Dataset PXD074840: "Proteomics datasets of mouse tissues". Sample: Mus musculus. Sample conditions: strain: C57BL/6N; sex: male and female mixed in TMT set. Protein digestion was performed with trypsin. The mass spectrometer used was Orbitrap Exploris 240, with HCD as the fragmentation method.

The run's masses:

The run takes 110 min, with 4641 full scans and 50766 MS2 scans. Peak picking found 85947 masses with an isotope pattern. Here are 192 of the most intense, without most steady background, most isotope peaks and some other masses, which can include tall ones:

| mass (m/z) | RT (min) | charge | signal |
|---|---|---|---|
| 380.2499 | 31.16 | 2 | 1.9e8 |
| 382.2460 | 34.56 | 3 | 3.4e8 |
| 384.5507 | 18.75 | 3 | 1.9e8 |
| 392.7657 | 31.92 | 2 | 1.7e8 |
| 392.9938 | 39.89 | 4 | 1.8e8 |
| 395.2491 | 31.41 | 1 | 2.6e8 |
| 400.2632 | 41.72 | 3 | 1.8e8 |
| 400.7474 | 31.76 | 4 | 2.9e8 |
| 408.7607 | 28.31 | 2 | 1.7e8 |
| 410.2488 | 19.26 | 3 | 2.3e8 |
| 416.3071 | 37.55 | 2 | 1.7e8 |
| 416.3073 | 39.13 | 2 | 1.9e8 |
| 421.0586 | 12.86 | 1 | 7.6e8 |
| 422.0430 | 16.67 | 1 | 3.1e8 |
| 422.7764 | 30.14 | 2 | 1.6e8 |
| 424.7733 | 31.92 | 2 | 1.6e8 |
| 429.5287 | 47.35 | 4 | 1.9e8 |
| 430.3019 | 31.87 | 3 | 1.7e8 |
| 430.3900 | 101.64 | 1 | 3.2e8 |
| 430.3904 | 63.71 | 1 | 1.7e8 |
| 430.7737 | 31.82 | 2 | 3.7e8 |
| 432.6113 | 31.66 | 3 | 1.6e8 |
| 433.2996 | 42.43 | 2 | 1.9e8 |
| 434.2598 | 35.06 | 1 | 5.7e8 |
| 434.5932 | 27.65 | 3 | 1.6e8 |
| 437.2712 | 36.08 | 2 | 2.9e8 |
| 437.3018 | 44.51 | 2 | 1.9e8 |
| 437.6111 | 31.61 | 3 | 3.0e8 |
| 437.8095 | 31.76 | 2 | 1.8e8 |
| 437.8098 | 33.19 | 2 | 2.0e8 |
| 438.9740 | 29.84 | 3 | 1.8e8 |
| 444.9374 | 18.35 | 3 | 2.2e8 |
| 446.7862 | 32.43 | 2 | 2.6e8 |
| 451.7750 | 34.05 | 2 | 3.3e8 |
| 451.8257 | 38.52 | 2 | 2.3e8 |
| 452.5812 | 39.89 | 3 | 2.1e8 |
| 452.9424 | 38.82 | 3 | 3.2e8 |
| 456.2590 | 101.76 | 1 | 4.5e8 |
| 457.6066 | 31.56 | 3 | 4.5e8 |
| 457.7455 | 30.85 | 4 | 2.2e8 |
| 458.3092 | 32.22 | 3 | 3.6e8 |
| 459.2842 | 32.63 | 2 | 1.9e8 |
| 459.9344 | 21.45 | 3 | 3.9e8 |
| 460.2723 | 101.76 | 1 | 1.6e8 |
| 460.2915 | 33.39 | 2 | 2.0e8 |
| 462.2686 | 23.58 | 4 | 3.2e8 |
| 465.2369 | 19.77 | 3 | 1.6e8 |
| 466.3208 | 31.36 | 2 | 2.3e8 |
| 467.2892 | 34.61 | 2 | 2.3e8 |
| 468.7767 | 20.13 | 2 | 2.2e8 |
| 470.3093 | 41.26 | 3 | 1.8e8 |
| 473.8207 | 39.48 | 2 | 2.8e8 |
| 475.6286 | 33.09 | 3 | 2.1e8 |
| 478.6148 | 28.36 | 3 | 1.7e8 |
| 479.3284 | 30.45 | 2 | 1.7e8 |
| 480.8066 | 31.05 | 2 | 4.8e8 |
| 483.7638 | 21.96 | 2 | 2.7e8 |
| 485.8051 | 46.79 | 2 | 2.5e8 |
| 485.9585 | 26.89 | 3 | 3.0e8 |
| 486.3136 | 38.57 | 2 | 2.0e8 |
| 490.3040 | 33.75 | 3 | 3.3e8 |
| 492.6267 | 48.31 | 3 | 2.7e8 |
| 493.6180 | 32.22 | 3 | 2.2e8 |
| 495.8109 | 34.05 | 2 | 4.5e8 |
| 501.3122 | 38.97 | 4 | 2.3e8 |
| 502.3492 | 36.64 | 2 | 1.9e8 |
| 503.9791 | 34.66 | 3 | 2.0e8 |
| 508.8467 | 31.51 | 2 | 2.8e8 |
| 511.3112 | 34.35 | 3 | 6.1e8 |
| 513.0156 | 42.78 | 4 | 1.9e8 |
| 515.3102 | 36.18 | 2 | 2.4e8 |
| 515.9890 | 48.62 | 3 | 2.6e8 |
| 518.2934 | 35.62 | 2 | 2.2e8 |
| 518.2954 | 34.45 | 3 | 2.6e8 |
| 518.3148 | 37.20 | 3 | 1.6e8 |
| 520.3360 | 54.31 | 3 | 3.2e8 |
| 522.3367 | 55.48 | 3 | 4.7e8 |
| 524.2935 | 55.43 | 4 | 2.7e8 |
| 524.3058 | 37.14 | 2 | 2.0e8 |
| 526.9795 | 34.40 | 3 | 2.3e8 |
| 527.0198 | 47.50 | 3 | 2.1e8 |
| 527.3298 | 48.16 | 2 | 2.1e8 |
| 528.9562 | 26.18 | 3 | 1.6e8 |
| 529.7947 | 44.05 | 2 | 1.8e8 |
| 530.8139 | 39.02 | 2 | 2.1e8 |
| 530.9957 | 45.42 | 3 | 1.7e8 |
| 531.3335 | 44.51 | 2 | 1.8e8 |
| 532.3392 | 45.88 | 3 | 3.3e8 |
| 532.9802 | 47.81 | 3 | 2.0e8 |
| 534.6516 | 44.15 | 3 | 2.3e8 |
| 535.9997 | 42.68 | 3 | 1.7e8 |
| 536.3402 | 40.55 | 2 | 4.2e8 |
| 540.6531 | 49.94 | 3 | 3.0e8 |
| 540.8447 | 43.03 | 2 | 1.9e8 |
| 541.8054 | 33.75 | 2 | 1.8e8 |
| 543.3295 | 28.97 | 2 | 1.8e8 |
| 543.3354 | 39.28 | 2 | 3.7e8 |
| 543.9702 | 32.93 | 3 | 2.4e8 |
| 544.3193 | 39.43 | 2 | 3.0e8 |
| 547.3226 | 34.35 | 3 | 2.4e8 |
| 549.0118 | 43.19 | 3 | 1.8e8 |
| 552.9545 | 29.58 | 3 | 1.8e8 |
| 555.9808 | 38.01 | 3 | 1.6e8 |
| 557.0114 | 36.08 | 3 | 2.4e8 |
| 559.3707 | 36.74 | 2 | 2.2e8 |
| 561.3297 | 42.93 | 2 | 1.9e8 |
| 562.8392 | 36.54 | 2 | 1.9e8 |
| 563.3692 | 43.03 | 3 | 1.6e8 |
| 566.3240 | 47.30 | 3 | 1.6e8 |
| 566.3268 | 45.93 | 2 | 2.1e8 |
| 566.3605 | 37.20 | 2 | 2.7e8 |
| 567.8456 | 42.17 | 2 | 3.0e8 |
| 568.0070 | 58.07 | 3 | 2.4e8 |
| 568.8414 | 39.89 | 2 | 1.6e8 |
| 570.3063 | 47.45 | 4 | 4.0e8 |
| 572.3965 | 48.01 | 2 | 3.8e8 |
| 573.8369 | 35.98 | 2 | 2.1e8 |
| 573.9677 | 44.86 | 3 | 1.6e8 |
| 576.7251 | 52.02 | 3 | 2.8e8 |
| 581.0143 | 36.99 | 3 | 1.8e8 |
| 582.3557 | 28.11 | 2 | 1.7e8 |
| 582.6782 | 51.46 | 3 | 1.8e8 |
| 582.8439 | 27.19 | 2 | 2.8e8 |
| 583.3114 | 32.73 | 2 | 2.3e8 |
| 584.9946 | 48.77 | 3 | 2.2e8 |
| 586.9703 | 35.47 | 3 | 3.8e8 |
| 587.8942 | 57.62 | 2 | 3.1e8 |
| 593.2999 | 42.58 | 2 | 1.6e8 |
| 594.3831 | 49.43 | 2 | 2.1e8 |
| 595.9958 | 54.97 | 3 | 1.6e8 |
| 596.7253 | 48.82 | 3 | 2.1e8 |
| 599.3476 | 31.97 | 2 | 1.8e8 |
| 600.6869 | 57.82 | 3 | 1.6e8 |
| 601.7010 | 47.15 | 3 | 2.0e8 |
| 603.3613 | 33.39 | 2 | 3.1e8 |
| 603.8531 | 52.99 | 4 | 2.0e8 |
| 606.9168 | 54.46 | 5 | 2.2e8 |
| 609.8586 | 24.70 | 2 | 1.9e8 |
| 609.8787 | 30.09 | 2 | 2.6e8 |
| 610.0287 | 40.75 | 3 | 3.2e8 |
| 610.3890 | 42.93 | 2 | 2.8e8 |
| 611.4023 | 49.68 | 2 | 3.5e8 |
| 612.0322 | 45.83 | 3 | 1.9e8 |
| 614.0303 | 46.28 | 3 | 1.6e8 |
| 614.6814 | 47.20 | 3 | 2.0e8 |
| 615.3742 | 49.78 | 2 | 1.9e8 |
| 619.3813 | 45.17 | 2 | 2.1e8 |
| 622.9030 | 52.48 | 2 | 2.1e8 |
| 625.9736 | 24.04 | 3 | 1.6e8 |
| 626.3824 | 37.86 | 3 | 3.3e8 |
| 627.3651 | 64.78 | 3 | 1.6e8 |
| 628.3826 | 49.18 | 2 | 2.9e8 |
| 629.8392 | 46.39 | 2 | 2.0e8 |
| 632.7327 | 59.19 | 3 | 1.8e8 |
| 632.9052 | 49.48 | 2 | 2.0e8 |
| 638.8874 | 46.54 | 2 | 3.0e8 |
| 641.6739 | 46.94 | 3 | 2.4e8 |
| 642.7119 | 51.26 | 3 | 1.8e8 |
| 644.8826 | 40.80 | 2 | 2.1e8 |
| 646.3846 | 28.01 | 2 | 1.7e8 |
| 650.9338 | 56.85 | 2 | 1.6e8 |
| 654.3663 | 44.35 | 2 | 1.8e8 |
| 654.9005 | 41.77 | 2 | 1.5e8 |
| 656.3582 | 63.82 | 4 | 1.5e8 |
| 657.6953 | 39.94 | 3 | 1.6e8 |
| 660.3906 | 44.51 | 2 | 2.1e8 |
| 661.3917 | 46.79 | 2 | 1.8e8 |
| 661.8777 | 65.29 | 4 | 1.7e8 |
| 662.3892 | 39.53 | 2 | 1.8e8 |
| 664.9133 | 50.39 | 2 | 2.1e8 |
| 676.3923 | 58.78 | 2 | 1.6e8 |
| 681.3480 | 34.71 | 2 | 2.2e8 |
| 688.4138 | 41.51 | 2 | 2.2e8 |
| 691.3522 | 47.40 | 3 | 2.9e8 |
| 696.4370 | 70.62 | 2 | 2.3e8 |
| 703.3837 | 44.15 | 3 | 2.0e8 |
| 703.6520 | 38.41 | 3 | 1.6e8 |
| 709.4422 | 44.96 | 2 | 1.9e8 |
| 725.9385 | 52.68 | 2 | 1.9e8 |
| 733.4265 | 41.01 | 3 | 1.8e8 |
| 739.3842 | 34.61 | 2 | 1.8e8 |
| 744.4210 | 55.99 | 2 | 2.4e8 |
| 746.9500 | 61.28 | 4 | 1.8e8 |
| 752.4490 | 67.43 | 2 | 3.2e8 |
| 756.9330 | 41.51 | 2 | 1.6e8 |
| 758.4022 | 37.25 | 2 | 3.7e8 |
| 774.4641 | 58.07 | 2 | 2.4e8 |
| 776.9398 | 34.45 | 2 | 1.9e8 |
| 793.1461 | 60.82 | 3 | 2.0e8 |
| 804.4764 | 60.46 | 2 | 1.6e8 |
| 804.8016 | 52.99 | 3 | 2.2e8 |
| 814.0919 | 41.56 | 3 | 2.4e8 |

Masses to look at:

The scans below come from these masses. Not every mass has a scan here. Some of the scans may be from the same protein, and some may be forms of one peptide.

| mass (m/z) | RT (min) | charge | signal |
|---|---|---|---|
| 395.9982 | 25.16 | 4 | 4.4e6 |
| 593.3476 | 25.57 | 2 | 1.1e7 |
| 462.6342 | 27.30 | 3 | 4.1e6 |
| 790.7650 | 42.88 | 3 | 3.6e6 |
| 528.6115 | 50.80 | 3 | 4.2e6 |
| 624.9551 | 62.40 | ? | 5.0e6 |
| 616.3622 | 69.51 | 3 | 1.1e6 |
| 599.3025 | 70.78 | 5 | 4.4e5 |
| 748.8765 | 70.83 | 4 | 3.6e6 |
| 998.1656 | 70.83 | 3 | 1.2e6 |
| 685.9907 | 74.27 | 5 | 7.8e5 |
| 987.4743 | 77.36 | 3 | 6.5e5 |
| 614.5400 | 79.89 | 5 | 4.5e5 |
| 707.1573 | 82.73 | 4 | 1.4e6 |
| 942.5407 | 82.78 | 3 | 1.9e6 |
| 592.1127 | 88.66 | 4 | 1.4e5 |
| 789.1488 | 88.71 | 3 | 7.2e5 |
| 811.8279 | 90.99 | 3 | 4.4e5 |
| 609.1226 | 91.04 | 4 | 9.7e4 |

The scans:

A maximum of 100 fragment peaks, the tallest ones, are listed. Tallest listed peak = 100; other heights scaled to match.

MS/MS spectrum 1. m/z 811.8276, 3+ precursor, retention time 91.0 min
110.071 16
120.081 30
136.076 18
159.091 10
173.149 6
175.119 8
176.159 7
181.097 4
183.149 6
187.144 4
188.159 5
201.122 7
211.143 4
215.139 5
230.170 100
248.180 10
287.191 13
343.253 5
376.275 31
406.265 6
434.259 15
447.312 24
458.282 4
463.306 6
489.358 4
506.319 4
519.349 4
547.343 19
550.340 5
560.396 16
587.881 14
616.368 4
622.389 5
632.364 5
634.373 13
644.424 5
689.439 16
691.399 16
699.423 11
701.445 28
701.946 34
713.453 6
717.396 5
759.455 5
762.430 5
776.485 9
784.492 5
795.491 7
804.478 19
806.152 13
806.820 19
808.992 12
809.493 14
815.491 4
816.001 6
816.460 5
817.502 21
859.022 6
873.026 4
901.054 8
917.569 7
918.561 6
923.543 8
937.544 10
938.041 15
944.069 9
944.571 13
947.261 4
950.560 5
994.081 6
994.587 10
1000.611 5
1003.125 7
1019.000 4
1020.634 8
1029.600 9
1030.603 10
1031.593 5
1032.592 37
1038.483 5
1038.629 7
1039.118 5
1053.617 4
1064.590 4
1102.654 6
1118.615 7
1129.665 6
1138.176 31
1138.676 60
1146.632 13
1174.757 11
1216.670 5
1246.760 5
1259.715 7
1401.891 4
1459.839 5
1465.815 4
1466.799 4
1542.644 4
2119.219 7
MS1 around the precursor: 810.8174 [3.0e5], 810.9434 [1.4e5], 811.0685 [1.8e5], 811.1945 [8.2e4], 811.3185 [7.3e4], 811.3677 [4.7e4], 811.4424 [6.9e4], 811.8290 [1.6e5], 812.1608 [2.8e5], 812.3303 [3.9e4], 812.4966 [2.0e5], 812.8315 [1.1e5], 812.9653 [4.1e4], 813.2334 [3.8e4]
Call: (+229.16)-GFLSGLLDNIK(+229.16)QELAK(+229.16) [0.99]
Assignments: 120.081 = imm. F | 201.122 = internal-LS | 230.170 = cleaved tag | 287.191 = b1 | 376.275 = y1 | 406.265 = a2 | 434.259 = b2 | 447.312 = y2 | 519.349 = a3 | 547.343 = b3 | 560.396 = y3 | 587.881 = y6^2+ | 616.368 = b4-H2O | 634.373 = b4 | 644.424 = y7^2+ | 689.439 = y4 | 691.399 = b5 | 701.445 = y8^2+ | 701.946 = y8^2+ iso1 | 713.453 = internal-NIK(+229.16)Q | 776.485 = a6 | 804.478 = b6 | 806.152 = parent-NH3^3+ | 808.992 = b11^2+ | 809.493 = b11^2+ iso1 | 815.491 = y10^2+ | 817.502 = y5 | 873.026 = b12^2+ | 917.569 = b7 | 937.544 = b13^2+ | 938.041 = b13^2+ iso1 | 944.069 = y13^2+ | 944.571 = y13^2+ iso1 | 994.081 = b14^2+ | 994.587 = b14^2+ iso1 | 1000.611 = y14^2+ | 1029.600 = b15^2+ | 1032.592 = b8 | 1146.632 = b9 | 1174.757 = y6 | 1259.715 = b10 | 1401.891 = y8

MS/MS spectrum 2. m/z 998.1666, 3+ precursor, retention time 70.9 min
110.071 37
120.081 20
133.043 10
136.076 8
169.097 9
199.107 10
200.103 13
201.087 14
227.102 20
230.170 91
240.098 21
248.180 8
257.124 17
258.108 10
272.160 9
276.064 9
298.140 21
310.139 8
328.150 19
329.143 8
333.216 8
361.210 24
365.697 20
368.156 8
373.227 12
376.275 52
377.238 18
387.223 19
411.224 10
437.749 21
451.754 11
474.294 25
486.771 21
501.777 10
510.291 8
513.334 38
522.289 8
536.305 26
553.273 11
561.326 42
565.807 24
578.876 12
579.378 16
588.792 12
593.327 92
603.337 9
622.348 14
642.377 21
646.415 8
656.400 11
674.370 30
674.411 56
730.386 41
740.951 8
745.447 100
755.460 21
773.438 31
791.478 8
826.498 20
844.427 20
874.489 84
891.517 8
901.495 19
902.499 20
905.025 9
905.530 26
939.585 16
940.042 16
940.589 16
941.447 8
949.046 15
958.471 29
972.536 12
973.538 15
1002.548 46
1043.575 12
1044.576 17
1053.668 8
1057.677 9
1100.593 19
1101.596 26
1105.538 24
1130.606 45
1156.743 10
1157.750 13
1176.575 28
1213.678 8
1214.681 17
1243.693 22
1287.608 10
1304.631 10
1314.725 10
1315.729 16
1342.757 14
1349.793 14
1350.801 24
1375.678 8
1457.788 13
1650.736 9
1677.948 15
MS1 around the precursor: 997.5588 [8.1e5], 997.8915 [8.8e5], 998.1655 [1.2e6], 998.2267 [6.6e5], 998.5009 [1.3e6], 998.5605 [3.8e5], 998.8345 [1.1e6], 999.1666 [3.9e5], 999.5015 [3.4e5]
Call: (+229.16)-MLSLAEQQLVDC(+57.02)AQAFNNHGC(+57.02)K(+229.16) [0.99]
Assignments: 110.071 = imm. H | 120.081 = imm. F | 133.043 = imm. C(cam) | 200.103 = internal-AQ | 201.087 = internal-AE | 230.170 = cleaved tag | 240.098 = internal-EQ-H2O | 257.124 = internal-QQ | 258.108 = internal-EQ | 272.160 = internal-SLA | 276.064 = internal-DC(+57.02) | 329.143 = internal-AEQ | 333.216 = a1 | 361.210 = b1 | 365.697 = y4^2+ | 376.275 = y1 | 474.294 = b2 | 536.305 = y2 | 553.273 = y7^2+ | 561.326 = b3 | 588.792 = y8^2+ | 593.327 = y3 | 646.415 = a4 | 656.400 = b4-H2O | 674.411 = b4 | 730.386 = y4 | 745.447 = b5 | 844.427 = y5 | 874.489 = b6 | 941.447 = y6-NH3 | 958.471 = y6 | 1002.548 = b7 | 1105.538 = y7 | 1130.606 = b8 | 1176.575 = y8 | 1243.693 = b9 | 1287.608 = y9-NH3 | 1304.631 = y9 | 1342.757 = b10 | 1375.678 = y10 | 1457.788 = b11 | 1650.736 = y12

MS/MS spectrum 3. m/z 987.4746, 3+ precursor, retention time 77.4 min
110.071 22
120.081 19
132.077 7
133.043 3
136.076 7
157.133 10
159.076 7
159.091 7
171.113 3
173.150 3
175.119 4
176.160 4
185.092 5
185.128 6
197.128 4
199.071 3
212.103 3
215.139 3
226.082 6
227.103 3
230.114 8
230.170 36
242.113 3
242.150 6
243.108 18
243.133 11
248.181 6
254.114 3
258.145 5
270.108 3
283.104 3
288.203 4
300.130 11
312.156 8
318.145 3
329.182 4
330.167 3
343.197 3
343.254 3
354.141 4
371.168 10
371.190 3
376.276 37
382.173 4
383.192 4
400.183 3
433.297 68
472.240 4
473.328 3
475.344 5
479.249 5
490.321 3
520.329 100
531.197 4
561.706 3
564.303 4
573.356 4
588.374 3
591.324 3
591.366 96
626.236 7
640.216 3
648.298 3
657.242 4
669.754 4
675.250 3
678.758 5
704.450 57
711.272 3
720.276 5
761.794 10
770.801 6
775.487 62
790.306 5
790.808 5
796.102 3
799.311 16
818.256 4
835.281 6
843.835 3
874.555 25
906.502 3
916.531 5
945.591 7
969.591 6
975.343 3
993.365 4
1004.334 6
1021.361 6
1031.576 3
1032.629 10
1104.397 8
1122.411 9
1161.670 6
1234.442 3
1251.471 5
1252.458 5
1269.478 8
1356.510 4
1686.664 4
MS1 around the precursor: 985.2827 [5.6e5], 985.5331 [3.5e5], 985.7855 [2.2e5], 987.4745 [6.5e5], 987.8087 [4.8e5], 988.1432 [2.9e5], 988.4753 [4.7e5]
Call: NQGAC(+57.02)GSC(+57.02)WTFSTTGALESAVAIASGK(+229.16) [0.99]
Assignments: 120.081 = imm. F | 133.043 = imm. C(cam) | 157.133 = internal-AL-CO | 159.076 = internal-TG | 159.091 = imm. W | 171.113 = internal-AV | 185.128 = internal-AL | 212.103 = internal-TGA-H2O | 215.139 = internal-LE-CO | 226.082 = b2-NH3 | 230.114 = internal-TGA | 230.170 = cleaved tag | 242.150 = internal-GAL | 243.108 = b2 | 243.133 = internal-LE | 258.145 = internal-SAV | 283.104 = b3-NH3 | 300.130 = b3 | 312.156 = internal-LES-H2O | 329.182 = internal-SAVA | 330.167 = internal-LES | 343.197 = internal-TGAL | 354.141 = b4-NH3 | 371.168 = b4 | 371.190 = internal-GALE | 376.276 = y1 | 433.297 = y2 | 520.329 = y3 | 531.197 = b5 | 573.356 = y4-H2O | 591.366 = y4 | 657.242 = b7-H2O | 675.250 = b7 | 704.450 = y5 | 775.487 = y6 | 818.256 = b8-NH3 | 835.281 = b8 | 874.555 = y7 | 945.591 = y8 | 993.365 = a9 | 1004.334 = b9-NH3 | 1021.361 = b9 | 1032.629 = y9 | 1104.397 = b10-H2O | 1122.411 = b10 | 1161.670 = y10 | 1251.471 = b11-H2O | 1252.458 = b11-NH3 | 1269.478 = b11 | 1356.510 = b12 | 1686.664 = b16

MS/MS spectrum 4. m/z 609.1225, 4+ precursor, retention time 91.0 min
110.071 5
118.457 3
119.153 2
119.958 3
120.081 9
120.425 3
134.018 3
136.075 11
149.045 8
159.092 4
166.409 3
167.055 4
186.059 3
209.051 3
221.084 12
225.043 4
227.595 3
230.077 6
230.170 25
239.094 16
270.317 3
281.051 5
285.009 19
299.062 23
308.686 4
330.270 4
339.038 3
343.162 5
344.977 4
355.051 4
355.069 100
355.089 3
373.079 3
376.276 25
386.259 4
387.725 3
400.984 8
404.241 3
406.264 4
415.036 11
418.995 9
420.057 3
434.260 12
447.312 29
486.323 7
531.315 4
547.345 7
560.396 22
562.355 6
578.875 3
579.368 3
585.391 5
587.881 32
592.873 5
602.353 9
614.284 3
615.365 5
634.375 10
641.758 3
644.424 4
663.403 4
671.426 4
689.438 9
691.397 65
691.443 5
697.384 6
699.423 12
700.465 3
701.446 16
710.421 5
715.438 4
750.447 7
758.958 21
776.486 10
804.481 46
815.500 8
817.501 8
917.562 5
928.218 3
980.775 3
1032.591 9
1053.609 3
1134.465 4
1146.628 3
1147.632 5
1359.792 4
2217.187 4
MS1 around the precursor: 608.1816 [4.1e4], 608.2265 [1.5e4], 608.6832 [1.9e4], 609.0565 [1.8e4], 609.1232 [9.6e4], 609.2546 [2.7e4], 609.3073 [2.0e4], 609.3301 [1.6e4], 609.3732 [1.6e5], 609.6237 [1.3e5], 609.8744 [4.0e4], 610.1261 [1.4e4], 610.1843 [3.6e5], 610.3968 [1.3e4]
The same neutral mass as scan 1, in a different charge state and at about the same time. Recurring here: that scan's y2, y3, y4, y5, y6^2+, y7^2+, y8^2+ and y10^2+.
Call: (+229.16)-GFLSGLLDNIK(+229.16)QELAK(+229.16) [0.99]
Assignments: 120.081 = imm. F | 230.077 = internal-DN | 230.170 = cleaved tag | 343.162 = internal-LDN | 376.276 = y1 | 406.264 = a2 | 434.260 = b2 | 447.312 = y2 | 486.323 = internal-K(+229.16)Q | 547.345 = b3 | 560.396 = y3 | 578.875 = y6-H2O^2+ | 579.368 = y6-NH3^2+ | 585.391 = internal-NIK(+229.16) | 587.881 = y6^2+ | 615.365 = internal-K(+229.16)QE | 634.375 = b4 | 644.424 = y7^2+ | 663.403 = a5 | 671.426 = y4-H2O | 689.438 = y4 | 691.397 = b5 | 701.446 = y8^2+ | 750.447 = y9-NH3^2+ | 758.958 = y9^2+ | 776.486 = a6 | 804.481 = b6 | 815.500 = y10^2+ | 817.501 = y5 | 917.562 = b7 | 1032.591 = b8 | 1146.628 = b9

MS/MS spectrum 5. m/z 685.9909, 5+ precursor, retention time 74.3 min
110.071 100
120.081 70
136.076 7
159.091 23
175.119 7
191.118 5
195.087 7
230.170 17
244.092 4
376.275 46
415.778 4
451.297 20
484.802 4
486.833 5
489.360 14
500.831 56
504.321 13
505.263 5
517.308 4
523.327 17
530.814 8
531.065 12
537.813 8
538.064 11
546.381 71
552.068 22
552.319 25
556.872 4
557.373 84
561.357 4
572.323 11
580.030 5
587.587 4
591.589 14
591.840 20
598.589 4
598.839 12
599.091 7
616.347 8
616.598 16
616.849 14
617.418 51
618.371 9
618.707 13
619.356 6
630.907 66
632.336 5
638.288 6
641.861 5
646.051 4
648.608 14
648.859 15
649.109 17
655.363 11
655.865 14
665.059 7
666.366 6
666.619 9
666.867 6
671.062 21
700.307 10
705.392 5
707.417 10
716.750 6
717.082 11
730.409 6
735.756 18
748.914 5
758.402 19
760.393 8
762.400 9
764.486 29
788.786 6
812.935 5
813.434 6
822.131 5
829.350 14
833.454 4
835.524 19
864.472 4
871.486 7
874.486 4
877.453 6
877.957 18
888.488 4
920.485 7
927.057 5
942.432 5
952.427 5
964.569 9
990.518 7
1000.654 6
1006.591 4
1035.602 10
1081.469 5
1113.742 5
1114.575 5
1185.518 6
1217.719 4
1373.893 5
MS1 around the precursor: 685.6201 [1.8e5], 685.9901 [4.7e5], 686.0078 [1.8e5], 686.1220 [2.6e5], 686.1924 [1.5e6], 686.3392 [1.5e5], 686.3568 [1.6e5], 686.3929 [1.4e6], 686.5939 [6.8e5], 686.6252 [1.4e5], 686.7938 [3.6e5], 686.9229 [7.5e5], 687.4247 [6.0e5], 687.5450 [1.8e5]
Call: (+229.16)-K(+229.16)ATAAVIFLHGLGDTGHGWAEAFAGIK(+229.16) [0.99]
Assignments: 110.071 = imm. H | 120.081 = imm. F | 159.091 = imm. W | 195.087 = internal-HG | 230.170 = cleaved tag | 376.275 = y1 | 415.778 = b4^2+ | 451.297 = b5^2+ | 489.360 = y2 | 500.831 = b6^2+ | 504.321 = b10^3+ | 523.327 = b11^3+ | 546.381 = y3 | 557.373 = b7^2+ | 580.030 = b13^3+ | 617.418 = y4 | 618.371 = b14^3+ | 618.707 = b14^3+ iso1 | 630.907 = b8^2+ | 671.062 = b16^3+ | 716.750 = b17^3+ | 717.082 = b17^3+ iso1 | 735.756 = b18^3+ | 764.486 = y5 | 835.524 = y6 | 864.472 = b21^3+ | 927.057 = b14^2+ | 964.569 = y7 | 1000.654 = b6 | 1035.602 = y8 | 1113.742 = b7 | 1373.893 = b9

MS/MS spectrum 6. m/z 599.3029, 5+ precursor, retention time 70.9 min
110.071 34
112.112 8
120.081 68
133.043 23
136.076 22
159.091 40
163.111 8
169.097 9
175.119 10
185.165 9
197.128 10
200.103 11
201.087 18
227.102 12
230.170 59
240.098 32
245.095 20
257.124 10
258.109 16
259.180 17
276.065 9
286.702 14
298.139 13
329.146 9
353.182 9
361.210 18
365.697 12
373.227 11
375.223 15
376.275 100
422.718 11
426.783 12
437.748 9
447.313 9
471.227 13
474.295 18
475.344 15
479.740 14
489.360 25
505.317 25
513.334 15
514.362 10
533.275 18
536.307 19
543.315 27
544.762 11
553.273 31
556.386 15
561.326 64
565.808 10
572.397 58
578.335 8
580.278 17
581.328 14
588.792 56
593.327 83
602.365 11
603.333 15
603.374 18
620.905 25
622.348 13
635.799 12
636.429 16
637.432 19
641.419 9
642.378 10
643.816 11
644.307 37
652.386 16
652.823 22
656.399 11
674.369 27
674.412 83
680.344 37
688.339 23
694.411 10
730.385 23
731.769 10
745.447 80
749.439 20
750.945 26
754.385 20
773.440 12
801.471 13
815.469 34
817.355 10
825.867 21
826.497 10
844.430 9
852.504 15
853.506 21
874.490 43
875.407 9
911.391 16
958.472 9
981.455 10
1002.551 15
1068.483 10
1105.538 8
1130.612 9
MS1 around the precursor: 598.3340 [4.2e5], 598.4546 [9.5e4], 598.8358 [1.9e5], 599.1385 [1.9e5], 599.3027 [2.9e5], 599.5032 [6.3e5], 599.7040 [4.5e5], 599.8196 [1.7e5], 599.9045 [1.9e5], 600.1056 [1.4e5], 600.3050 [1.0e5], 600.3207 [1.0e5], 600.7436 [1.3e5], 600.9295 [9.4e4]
The same neutral mass as scan 2, in a different charge state and at about the same time. The peaks in common include that scan's y3, y4, y4^2+, y5, y6, y7, y7^2+ and y8^2+.
Call: (+229.16)-MLSLAEQQLVDC(+57.02)AQAFNNHGC(+57.02)K(+229.16) [0.99]
Assignments: 110.071 = imm. H | 120.081 = imm. F | 133.043 = imm. C(cam) | 200.103 = internal-AQ | 201.087 = internal-AE | 230.170 = cleaved tag | 240.098 = internal-EQ-H2O | 257.124 = internal-QQ | 258.109 = internal-EQ | 276.065 = internal-DC(+57.02) | 329.146 = internal-AEQ | 361.210 = b1 | 365.697 = y4^2+ | 376.275 = y1 | 422.718 = y5^2+ | 471.227 = y6-NH3^2+ | 474.295 = b2 | 479.740 = y6^2+ | 536.307 = y2 | 543.315 = b3-H2O | 544.762 = y7-NH3^2+ | 553.273 = y7^2+ | 561.326 = b3 | 580.278 = y8-NH3^2+ | 588.792 = y8^2+ | 593.327 = y3 | 644.307 = y9-NH3^2+ | 652.823 = y9^2+ | 656.399 = b4-H2O | 674.412 = b4 | 688.339 = y10^2+ | 730.385 = y4 | 745.447 = b5 | 817.355 = y12-NH3^2+ | 825.867 = y12^2+ | 844.430 = y5 | 874.490 = b6 | 875.407 = y13^2+ | 958.472 = y6 | 1002.551 = b7 | 1105.538 = y7 | 1130.612 = b8

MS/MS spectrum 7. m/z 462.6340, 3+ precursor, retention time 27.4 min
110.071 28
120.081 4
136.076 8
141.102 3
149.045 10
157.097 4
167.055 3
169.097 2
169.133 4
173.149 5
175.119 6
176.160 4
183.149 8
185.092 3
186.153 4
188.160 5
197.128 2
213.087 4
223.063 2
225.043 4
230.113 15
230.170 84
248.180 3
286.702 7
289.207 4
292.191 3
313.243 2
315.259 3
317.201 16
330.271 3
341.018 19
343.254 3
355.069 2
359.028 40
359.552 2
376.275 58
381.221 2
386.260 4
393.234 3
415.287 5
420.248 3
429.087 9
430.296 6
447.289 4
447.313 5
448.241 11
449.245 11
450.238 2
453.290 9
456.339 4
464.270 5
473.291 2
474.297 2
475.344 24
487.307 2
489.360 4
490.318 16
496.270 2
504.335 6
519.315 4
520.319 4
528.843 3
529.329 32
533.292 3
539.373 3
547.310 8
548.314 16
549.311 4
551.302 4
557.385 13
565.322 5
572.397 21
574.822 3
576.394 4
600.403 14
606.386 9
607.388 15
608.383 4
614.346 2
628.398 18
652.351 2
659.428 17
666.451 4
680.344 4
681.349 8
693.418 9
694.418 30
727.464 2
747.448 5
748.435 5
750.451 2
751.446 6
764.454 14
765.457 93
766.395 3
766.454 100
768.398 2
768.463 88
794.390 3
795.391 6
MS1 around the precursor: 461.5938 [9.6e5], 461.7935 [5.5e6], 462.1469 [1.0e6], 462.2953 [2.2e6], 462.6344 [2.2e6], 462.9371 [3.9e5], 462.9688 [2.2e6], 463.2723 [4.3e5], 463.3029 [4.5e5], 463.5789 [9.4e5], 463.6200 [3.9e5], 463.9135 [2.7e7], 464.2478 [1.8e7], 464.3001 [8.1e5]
Call: K(+229.16)GNVVSPVK(+229.16) [0.90]
Assignments: 230.170 = cleaved tag | 286.702 = y3^2+ | 330.271 = a1 | 376.275 = y1 | 415.287 = b2 | 475.344 = y2 | 529.329 = b3 | 572.397 = y3 | 600.403 = a4 | 628.398 = b4 | 659.428 = y4 | 727.464 = b5

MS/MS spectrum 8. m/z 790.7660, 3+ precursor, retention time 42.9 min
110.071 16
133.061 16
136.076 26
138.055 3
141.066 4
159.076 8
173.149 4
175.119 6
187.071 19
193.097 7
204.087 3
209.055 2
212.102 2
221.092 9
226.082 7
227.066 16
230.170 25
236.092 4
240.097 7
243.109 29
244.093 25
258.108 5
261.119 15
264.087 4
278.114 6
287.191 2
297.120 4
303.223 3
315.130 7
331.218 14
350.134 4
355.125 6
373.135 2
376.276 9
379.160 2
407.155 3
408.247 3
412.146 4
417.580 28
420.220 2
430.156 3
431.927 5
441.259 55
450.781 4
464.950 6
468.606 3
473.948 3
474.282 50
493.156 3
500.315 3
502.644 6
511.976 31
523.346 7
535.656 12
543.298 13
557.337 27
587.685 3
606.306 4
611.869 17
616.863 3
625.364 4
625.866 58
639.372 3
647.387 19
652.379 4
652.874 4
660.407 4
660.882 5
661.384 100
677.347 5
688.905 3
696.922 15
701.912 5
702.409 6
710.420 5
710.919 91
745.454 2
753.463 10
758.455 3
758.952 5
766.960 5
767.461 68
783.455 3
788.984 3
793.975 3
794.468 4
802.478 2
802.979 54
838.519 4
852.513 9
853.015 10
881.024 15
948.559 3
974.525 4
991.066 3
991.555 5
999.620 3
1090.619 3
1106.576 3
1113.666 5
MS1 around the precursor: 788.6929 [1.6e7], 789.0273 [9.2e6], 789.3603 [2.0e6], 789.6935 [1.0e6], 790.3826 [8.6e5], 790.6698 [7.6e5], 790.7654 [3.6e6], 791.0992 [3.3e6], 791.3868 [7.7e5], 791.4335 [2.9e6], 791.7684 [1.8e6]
Call: (+229.16)-TPDK(+229.16)VNHAVLAVGYGEQN [0.99]
Assignments: 110.071 = imm. H | 133.061 = y1 | 136.076 = imm. Y | 159.076 = internal-GE-CO | 187.071 = internal-GE | 193.097 = internal-GY-CO | 221.092 = internal-GY | 230.170 = cleaved tag | 240.097 = internal-EQ-H2O | 243.109 = y2-H2O | 244.093 = y2-NH3 | 258.108 = internal-EQ | 261.119 = y2 | 278.114 = internal-GYG | 297.120 = internal-GEQ-H2O | 303.223 = a1 | 315.130 = internal-GEQ | 331.218 = b1 | 350.134 = internal-YGE | 373.135 = y3-NH3 | 407.155 = internal-GYGE | 430.156 = y4-NH3 | 450.781 = b4^2+ | 500.315 = b5^2+ | 543.298 = b3 | 557.337 = b6^2+ | 616.863 = b7-H2O^2+ | 625.866 = b7^2+ | 652.379 = b8-H2O^2+ | 652.874 = b8-NH3^2+ | 661.384 = b8^2+ | 701.912 = b9-H2O^2+ | 702.409 = b9-NH3^2+ | 710.919 = b9^2+ | 758.455 = b10-H2O^2+ | 758.952 = b10-NH3^2+ | 767.461 = b10^2+ | 783.455 = internal-PDK(+229.16)VN | 793.975 = b11-H2O^2+ | 794.468 = b11-NH3^2+ | 802.979 = b11^2+ | 852.513 = b12^2+ | 853.015 = b12^2+ iso1 | 881.024 = b13^2+ | 991.066 = b15^2+ | 999.620 = b5 | 1113.666 = b6

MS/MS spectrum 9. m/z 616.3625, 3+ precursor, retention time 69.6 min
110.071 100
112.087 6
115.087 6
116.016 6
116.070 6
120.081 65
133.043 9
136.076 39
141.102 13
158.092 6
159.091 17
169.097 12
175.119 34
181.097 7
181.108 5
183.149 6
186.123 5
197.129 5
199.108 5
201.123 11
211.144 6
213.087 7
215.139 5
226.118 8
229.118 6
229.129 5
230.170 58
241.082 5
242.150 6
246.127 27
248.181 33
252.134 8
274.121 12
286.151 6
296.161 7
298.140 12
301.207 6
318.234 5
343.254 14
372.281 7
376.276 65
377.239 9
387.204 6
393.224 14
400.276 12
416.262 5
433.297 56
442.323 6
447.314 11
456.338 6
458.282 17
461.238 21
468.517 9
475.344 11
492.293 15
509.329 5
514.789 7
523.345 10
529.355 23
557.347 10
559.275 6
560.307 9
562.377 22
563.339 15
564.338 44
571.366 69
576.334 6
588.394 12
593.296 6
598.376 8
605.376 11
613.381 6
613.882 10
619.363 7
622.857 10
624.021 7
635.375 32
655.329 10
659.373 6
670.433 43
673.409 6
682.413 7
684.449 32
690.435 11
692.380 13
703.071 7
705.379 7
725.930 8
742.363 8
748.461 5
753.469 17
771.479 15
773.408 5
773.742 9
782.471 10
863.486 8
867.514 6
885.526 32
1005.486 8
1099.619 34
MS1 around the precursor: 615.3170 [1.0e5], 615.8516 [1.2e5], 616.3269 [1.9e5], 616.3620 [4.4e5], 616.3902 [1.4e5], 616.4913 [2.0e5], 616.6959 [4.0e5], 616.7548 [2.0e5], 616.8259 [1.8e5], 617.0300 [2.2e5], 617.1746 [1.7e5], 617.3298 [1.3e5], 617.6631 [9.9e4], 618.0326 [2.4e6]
Call: (+229.16)-ILDISNVDLAMGK(+229.16) [0.99]
Assignments: 230.170 = cleaved tag | 343.254 = b1 | 376.276 = y1 | 433.297 = y2 | 456.338 = b2 | 564.338 = y3 | 571.366 = b3 | 635.375 = y4 | 684.449 = b4 | 748.461 = y5 | 753.469 = b5-H2O | 771.479 = b5 | 863.486 = y6 | 867.514 = b6-H2O | 885.526 = b6 | 1099.619 = b8

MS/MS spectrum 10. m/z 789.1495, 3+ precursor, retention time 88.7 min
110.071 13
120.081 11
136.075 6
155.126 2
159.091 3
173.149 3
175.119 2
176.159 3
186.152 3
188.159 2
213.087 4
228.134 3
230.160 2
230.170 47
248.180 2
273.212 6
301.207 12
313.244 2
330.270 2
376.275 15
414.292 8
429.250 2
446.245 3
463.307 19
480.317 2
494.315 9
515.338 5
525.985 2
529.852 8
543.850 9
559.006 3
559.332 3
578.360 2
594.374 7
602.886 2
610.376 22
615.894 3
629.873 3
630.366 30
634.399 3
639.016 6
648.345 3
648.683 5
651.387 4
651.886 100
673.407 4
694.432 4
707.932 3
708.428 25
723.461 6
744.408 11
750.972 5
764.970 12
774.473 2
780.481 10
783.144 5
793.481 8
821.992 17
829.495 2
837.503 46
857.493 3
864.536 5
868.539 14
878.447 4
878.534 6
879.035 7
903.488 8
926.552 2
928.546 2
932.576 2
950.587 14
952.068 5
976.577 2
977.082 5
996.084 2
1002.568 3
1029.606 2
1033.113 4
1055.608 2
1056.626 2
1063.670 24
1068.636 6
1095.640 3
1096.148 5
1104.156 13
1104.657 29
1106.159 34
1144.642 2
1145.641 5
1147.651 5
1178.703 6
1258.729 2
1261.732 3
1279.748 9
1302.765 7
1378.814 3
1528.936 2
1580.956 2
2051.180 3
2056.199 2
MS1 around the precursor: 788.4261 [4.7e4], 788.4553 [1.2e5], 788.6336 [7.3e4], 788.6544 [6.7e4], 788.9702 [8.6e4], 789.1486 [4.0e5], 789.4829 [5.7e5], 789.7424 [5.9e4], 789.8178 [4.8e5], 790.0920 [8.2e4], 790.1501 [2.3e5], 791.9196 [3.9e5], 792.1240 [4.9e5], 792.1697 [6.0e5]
Call: (+229.16)-ALTDK(+229.16)VTDLLGGLFSK(+229.16) [0.99]
Assignments: 120.081 = imm. F | 228.134 = internal-LGG | 230.170 = cleaved tag | 273.212 = a1 | 301.207 = b1 | 376.275 = y1 | 414.292 = b2 | 463.307 = y2 | 494.315 = b5^2+ | 515.338 = b3 | 543.850 = b6^2+ | 594.374 = b7^2+ | 610.376 = y3 | 630.366 = b4 | 651.387 = y14^3+ | 651.886 = b8^2+ | 673.407 = internal-TDK(+229.16)V | 708.428 = b9^2+ | 723.461 = y4 | 764.970 = b10^2+ | 780.481 = y5 | 783.144 = parent-H2O^3+ | 793.481 = b11^2+ | 821.992 = b12^2+ | 837.503 = y6 | 868.539 = y12^2+ | 878.534 = b13^2+ | 879.035 = b13^2+ iso1 | 932.576 = y7-H2O | 950.587 = y7 | 952.068 = b14^2+ | 976.577 = y14^2+ | 977.082 = y14^2+ iso1 | 1033.113 = y15^2+ | 1063.670 = y8 | 1178.703 = y9 | 1261.732 = y10-H2O | 1279.748 = y10 | 1302.765 = b8 | 1378.814 = y11 | 1528.936 = b10

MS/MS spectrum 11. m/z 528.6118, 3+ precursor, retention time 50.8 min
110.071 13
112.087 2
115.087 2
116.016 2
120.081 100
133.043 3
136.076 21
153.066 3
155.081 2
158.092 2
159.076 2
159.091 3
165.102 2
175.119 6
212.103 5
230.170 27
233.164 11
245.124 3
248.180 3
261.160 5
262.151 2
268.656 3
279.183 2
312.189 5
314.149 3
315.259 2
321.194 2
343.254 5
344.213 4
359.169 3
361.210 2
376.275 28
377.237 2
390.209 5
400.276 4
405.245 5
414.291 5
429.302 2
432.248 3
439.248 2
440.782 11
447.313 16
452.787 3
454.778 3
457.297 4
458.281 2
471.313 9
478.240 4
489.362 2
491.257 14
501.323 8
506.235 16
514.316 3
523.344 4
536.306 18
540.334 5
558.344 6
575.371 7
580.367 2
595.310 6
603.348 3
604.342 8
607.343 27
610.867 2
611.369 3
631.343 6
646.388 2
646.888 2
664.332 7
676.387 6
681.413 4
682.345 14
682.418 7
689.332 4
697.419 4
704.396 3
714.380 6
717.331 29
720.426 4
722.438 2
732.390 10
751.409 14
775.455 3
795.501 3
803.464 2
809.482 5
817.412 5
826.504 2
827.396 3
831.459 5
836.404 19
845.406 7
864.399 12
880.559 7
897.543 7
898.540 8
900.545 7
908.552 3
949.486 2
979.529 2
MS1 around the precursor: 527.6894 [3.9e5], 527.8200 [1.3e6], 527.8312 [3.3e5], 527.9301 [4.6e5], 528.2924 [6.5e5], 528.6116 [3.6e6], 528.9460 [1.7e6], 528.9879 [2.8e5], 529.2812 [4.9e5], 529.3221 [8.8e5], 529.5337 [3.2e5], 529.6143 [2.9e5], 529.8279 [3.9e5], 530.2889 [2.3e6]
Call: RDSFPNFLAC(+57.02)K(+229.16) [0.99]
Assignments: 112.087 = imm. R-NH3 | 120.081 = imm. F | 133.043 = imm. C(cam) | 230.170 = cleaved tag | 268.656 = y2^2+ | 359.169 = b3 | 376.275 = y1 | 478.240 = a4 | 506.235 = b4 | 536.306 = y2 | 607.343 = y3 | 689.332 = a6 | 717.331 = b6 | 720.426 = y4 | 836.404 = a7 | 864.399 = b7

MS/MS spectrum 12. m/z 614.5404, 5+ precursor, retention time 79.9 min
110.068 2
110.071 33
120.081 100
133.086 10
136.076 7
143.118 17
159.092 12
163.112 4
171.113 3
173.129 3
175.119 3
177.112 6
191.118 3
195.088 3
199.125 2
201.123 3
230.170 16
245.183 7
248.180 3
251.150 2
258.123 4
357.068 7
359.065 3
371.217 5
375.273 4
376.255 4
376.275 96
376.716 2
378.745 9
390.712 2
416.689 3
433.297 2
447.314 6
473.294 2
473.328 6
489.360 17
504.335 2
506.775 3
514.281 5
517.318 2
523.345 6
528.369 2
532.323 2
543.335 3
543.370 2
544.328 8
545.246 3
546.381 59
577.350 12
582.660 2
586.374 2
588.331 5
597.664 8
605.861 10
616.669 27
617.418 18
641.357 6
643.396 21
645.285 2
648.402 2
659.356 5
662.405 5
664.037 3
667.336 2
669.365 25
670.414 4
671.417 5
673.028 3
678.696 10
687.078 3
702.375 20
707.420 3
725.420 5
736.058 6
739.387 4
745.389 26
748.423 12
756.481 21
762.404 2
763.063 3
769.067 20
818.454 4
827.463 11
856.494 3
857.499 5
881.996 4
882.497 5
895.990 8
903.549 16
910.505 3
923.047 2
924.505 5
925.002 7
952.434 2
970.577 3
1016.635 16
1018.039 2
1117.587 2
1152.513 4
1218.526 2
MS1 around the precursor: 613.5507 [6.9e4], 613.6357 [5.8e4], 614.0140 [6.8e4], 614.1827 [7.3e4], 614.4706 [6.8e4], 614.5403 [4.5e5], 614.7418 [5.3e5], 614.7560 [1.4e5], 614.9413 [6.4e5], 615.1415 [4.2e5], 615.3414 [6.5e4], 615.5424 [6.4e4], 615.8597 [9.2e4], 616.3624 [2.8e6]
Compared with scan 5, this peptide measures about 357.25 Da lighter. Shared peaks include scan 5's y1, y2, y3 and y4. Moved by the same mass, divided by the ion's charge: that scan's b6 to 643.396 (b5 here), b7 to 756.481 (b6 here), b9 to 1016.635 (b8 here), b14^2+ to 748.423 (b13^2+ here), b17^3+ to 597.664 (b16^3+ here).
Call: (+229.16)-ATAAVIFLHGLGDTGHGWAEAFAGIK(+229.16) [0.99]
Assignments: 110.071 = imm. H | 120.081 = imm. F | 143.118 = internal-AV-CO | 159.092 = imm. W | 171.113 = internal-AV | 195.088 = internal-HG | 230.170 = cleaved tag | 245.183 = y2^2+ | 251.150 = internal-LH | 258.123 = internal-WA | 376.275 = y1 | 473.294 = b3 | 489.360 = y2 | 528.369 = y3-H2O | 544.328 = b4 | 546.381 = y3 | 577.350 = b9^2+ | 597.664 = b16^3+ | 605.861 = b10^2+ | 616.669 = b17^3+ | 617.418 = y4 | 643.396 = b5 | 662.405 = b11^2+ | 678.696 = b18^3+ | 702.375 = b19^3+ | 745.389 = b20^3+ | 748.423 = b13^2+ | 756.481 = b6 | 769.067 = b21^3+ | 818.454 = b15-H2O^2+ | 827.463 = b15^2+ | 895.990 = b16^2+ | 903.549 = b7 | 924.505 = b17^2+ | 925.002 = b17^2+ iso1 | 1016.635 = b8 | 1117.587 = b20^2+

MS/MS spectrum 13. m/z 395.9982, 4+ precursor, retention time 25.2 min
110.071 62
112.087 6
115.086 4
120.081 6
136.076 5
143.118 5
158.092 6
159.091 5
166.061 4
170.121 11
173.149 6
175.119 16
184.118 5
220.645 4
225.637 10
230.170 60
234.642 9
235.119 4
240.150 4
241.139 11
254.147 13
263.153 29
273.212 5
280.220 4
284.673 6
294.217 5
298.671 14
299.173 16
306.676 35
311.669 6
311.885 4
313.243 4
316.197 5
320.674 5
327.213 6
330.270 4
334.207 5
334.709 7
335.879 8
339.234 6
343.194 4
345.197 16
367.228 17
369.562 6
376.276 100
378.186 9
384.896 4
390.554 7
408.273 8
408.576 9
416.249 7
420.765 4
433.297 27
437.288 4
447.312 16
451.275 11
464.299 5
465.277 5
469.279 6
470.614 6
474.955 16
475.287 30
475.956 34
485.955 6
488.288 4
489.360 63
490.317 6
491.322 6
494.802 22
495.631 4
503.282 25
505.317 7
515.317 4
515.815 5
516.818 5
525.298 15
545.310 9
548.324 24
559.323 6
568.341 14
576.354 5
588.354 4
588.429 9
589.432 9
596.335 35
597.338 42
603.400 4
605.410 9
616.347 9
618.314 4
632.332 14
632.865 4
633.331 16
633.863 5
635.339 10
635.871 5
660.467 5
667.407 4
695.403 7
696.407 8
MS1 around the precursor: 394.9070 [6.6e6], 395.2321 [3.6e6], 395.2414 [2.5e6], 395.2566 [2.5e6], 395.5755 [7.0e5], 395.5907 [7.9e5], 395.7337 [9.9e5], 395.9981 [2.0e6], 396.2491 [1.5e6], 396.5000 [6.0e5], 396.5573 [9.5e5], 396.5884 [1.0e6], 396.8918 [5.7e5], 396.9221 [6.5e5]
Call: (+229.16)-K(+229.16)FRDEAK(+229.16) [0.40]; alternatively anything else [0.60]
Assignments: 112.087 = imm. R-NH3 | 120.081 = imm. F | 230.170 = cleaved tag | 294.217 = b1^2+ | 335.879 = b4^3+ | 376.276 = y1 | 437.288 = b3-NH3^2+ | 447.312 = y2 | 494.802 = b4-NH3^2+ | 559.323 = y3-NH3 | 576.354 = y3
Looks chimeric with: (+229.16)-HTGAVLK(+229.16)/3 at m/z 395.26, with 489.360 = y2 | 525.298 = b3 | 588.429 = y3 | 596.335 = b4 | 695.403 = b5

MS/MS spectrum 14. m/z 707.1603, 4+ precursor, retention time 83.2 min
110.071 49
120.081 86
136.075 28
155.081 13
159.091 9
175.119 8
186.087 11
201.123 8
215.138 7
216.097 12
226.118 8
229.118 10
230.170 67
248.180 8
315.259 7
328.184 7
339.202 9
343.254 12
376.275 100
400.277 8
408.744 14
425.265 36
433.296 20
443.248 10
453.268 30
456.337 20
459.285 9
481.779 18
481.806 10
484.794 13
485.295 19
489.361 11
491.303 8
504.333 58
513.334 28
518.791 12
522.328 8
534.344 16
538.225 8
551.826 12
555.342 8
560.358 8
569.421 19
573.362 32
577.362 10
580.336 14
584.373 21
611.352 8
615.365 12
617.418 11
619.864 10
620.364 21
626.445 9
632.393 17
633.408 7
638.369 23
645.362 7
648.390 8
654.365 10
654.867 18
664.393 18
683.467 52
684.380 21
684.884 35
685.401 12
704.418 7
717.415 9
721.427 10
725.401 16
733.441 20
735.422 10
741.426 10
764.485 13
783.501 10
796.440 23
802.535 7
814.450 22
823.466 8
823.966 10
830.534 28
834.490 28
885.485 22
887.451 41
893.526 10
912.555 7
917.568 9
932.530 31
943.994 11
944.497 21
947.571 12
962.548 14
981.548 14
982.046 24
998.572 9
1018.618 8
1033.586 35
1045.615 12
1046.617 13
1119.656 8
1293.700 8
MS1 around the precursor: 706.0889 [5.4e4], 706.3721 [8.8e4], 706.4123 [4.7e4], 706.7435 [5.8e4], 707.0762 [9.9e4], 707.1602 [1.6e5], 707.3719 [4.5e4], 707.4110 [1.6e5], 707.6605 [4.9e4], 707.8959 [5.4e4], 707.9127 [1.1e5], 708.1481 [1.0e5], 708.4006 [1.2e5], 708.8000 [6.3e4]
Call: (+229.16)-IILGGFSQGGALSLYTALTTQQK(+229.16) [0.99]
Assignments: 120.081 = imm. F | 136.075 = imm. Y | 186.087 = internal-GGA | 230.170 = cleaved tag | 315.259 = a1 | 343.254 = b1 | 376.275 = y1 | 408.744 = y5-H2O^2+ | 456.337 = b2 | 504.333 = y2 | 569.421 = b3 | 615.365 = y3-NH3 | 626.445 = b4 | 632.393 = y3 | 683.467 = b5 | 733.441 = y4 | 802.535 = a6 | 830.534 = b6 | 834.490 = y5 | 917.568 = b7 | 947.571 = y6 | 1018.618 = y7 | 1045.615 = b8 | 1046.617 = b8 iso1 | 1119.656 = y8

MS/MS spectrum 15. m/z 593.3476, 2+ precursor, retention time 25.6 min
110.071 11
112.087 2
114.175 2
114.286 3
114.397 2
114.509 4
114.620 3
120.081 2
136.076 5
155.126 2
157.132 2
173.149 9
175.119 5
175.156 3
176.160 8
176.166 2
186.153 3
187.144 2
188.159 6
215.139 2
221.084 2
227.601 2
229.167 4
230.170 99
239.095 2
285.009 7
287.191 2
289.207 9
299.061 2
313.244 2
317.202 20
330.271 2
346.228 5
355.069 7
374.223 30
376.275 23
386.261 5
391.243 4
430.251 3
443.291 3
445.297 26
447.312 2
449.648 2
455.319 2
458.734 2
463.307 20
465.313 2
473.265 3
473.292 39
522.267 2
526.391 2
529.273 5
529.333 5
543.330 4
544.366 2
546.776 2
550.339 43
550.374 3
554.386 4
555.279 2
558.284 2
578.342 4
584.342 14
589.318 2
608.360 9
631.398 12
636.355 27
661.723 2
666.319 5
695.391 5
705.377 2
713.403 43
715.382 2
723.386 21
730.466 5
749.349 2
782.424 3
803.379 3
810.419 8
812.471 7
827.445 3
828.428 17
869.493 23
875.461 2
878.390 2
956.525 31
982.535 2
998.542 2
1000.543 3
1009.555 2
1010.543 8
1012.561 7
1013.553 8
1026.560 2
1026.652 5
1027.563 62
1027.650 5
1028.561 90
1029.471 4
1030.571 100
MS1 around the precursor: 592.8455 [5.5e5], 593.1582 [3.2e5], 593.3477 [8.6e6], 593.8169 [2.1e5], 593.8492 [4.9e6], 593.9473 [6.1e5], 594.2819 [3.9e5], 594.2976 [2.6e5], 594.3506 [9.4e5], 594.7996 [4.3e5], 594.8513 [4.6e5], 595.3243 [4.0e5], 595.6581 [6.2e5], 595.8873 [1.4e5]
Call: (+229.16)-SGVYSSK(+229.16) [0.99]
Assignments: 136.076 = imm. Y | 230.170 = cleaved tag | 289.207 = a1 | 317.202 = b1 | 346.228 = a2 | 374.223 = b2 | 376.275 = y1 | 445.297 = a3 | 463.307 = y2 | 473.292 = b3 | 550.339 = y3 | 584.342 = parent-H2O^2+ | 608.360 = a4 | 636.355 = b4 | 695.391 = y4-H2O | 705.377 = b5-H2O | 713.403 = y4 | 723.386 = b5 | 782.424 = a6 | 810.419 = b6 | 812.471 = y5 | 869.493 = y6
Looks chimeric with: (+229.16)-GSNTC(+57.02)EVHFENTR/3 at m/z 593.95, with 175.119 = y1 | 589.318 = b4 | 666.319 = y5 | 749.349 = b5 | 803.379 = y6 | 878.390 = b6

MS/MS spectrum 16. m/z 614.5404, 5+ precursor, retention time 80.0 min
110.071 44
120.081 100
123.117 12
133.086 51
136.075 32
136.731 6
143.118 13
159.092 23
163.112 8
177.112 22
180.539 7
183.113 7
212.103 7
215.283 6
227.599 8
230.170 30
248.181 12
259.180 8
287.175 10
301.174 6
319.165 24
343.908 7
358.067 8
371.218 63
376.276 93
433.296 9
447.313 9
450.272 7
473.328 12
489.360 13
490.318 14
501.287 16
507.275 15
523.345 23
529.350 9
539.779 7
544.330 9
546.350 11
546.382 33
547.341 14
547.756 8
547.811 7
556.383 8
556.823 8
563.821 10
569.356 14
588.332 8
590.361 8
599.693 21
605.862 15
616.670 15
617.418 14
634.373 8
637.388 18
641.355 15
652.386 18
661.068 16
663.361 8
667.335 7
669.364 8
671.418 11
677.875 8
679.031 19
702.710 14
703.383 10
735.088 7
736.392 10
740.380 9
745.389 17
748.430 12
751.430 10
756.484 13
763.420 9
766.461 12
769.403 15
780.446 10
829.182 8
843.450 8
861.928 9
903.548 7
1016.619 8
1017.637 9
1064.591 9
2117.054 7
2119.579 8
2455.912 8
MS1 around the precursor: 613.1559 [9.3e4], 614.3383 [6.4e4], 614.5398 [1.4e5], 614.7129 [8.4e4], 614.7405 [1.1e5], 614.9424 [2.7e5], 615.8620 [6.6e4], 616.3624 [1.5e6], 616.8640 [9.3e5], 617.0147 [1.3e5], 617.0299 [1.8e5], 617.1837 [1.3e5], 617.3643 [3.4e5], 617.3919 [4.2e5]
The same precursor as scan 12 and at about the same time. Shared peaks include that scan's b10^2+, b13^2+, b17^3+, b20^3+, y1, y2, y3 and y4.
Call: (+229.16)-ATAAVIFLHGLGDTGHGWAEAFAGIK(+229.16) [0.90]
Assignments: 110.071 = imm. H | 120.081 = imm. F | 159.092 = imm. W | 230.170 = cleaved tag | 376.276 = y1 | 489.360 = y2 | 529.350 = y3-NH3 | 544.330 = b4 | 546.382 = y3 | 605.862 = b10^2+ | 616.670 = b17^3+ | 617.418 = y4 | 745.389 = b20^3+ | 748.430 = b13^2+ | 756.484 = b6 | 903.548 = b7

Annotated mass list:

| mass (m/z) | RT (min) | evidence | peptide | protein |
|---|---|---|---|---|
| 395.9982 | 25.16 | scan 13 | (+229.16)-K(+229.16)FRDEAK(+229.16) (only a guess) | Timm44, if the peptide is right |
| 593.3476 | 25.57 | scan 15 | (+229.16)-SGVYSSK(+229.16) | Ctsh |
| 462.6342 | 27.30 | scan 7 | K(+229.16)GNVVSPVK(+229.16) | Ctsh |
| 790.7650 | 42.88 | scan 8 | (+229.16)-TPDK(+229.16)VNHAVLAVGYGEQN | Ctsh |
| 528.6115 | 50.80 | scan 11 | RDSFPNFLAC(+57.02)K(+229.16) | Ndufb7 |
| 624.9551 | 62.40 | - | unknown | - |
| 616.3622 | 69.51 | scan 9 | (+229.16)-ILDISNVDLAMGK(+229.16) | Timm44 |
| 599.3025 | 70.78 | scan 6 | (+229.16)-MLSLAEQQLVDC(+57.02)AQAFNNHGC(+57.02)K(+229.16) | Ctsh |
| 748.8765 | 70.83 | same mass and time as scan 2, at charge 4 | (+229.16)-MLSLAEQQLVDC(+57.02)AQAFNNHGC(+57.02)K(+229.16) | Ctsh |
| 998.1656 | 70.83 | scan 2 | (+229.16)-MLSLAEQQLVDC(+57.02)AQAFNNHGC(+57.02)K(+229.16) | Ctsh |
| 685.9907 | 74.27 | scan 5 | (+229.16)-K(+229.16)ATAAVIFLHGLGDTGHGWAEAFAGIK(+229.16) | Lypla1 |
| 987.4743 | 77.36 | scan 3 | NQGAC(+57.02)GSC(+57.02)WTFSTTGALESAVAIASGK(+229.16) | Ctsh |
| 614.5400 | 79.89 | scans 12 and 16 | (+229.16)-ATAAVIFLHGLGDTGHGWAEAFAGIK(+229.16) | Lypla1 |
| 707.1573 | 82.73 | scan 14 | (+229.16)-IILGGFSQGGALSLYTALTTQQK(+229.16) | Lypla1 |
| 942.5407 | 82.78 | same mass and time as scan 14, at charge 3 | (+229.16)-IILGGFSQGGALSLYTALTTQQK(+229.16) | Lypla1 |
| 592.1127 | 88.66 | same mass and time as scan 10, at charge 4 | (+229.16)-ALTDK(+229.16)VTDLLGGLFSK(+229.16) | Timm44 |
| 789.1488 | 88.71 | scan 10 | (+229.16)-ALTDK(+229.16)VTDLLGGLFSK(+229.16) | Timm44 |
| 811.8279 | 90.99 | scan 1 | (+229.16)-GFLSGLLDNIK(+229.16)QELAK(+229.16) | Timm44 |
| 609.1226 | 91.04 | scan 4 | (+229.16)-GFLSGLLDNIK(+229.16)QELAK(+229.16) | Timm44 |

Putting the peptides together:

- Scans 1, 4, 9 and 10: 3 peptides of Mitochondrial import inner membrane translocase subunit TIM44 (Timm44, O35857). These scans cover residues 58-73, 278-293 and 369-381 of its 452 residues. Scan 13 may belong here too.
- Scans 2, 3, 6, 7, 8 and 15: 5 peptides of Pro-cathepsin H (Ctsh, P49935). These scans cover residues 123-180, 262-268 and 273-290 of its 333 residues.
- Scans 5, 12, 14 and 16: 3 peptides of Acyl-protein thioesterase 1 (Lypla1, P97823). These scans cover residues 19-45 and 113-135 of its 230 residues.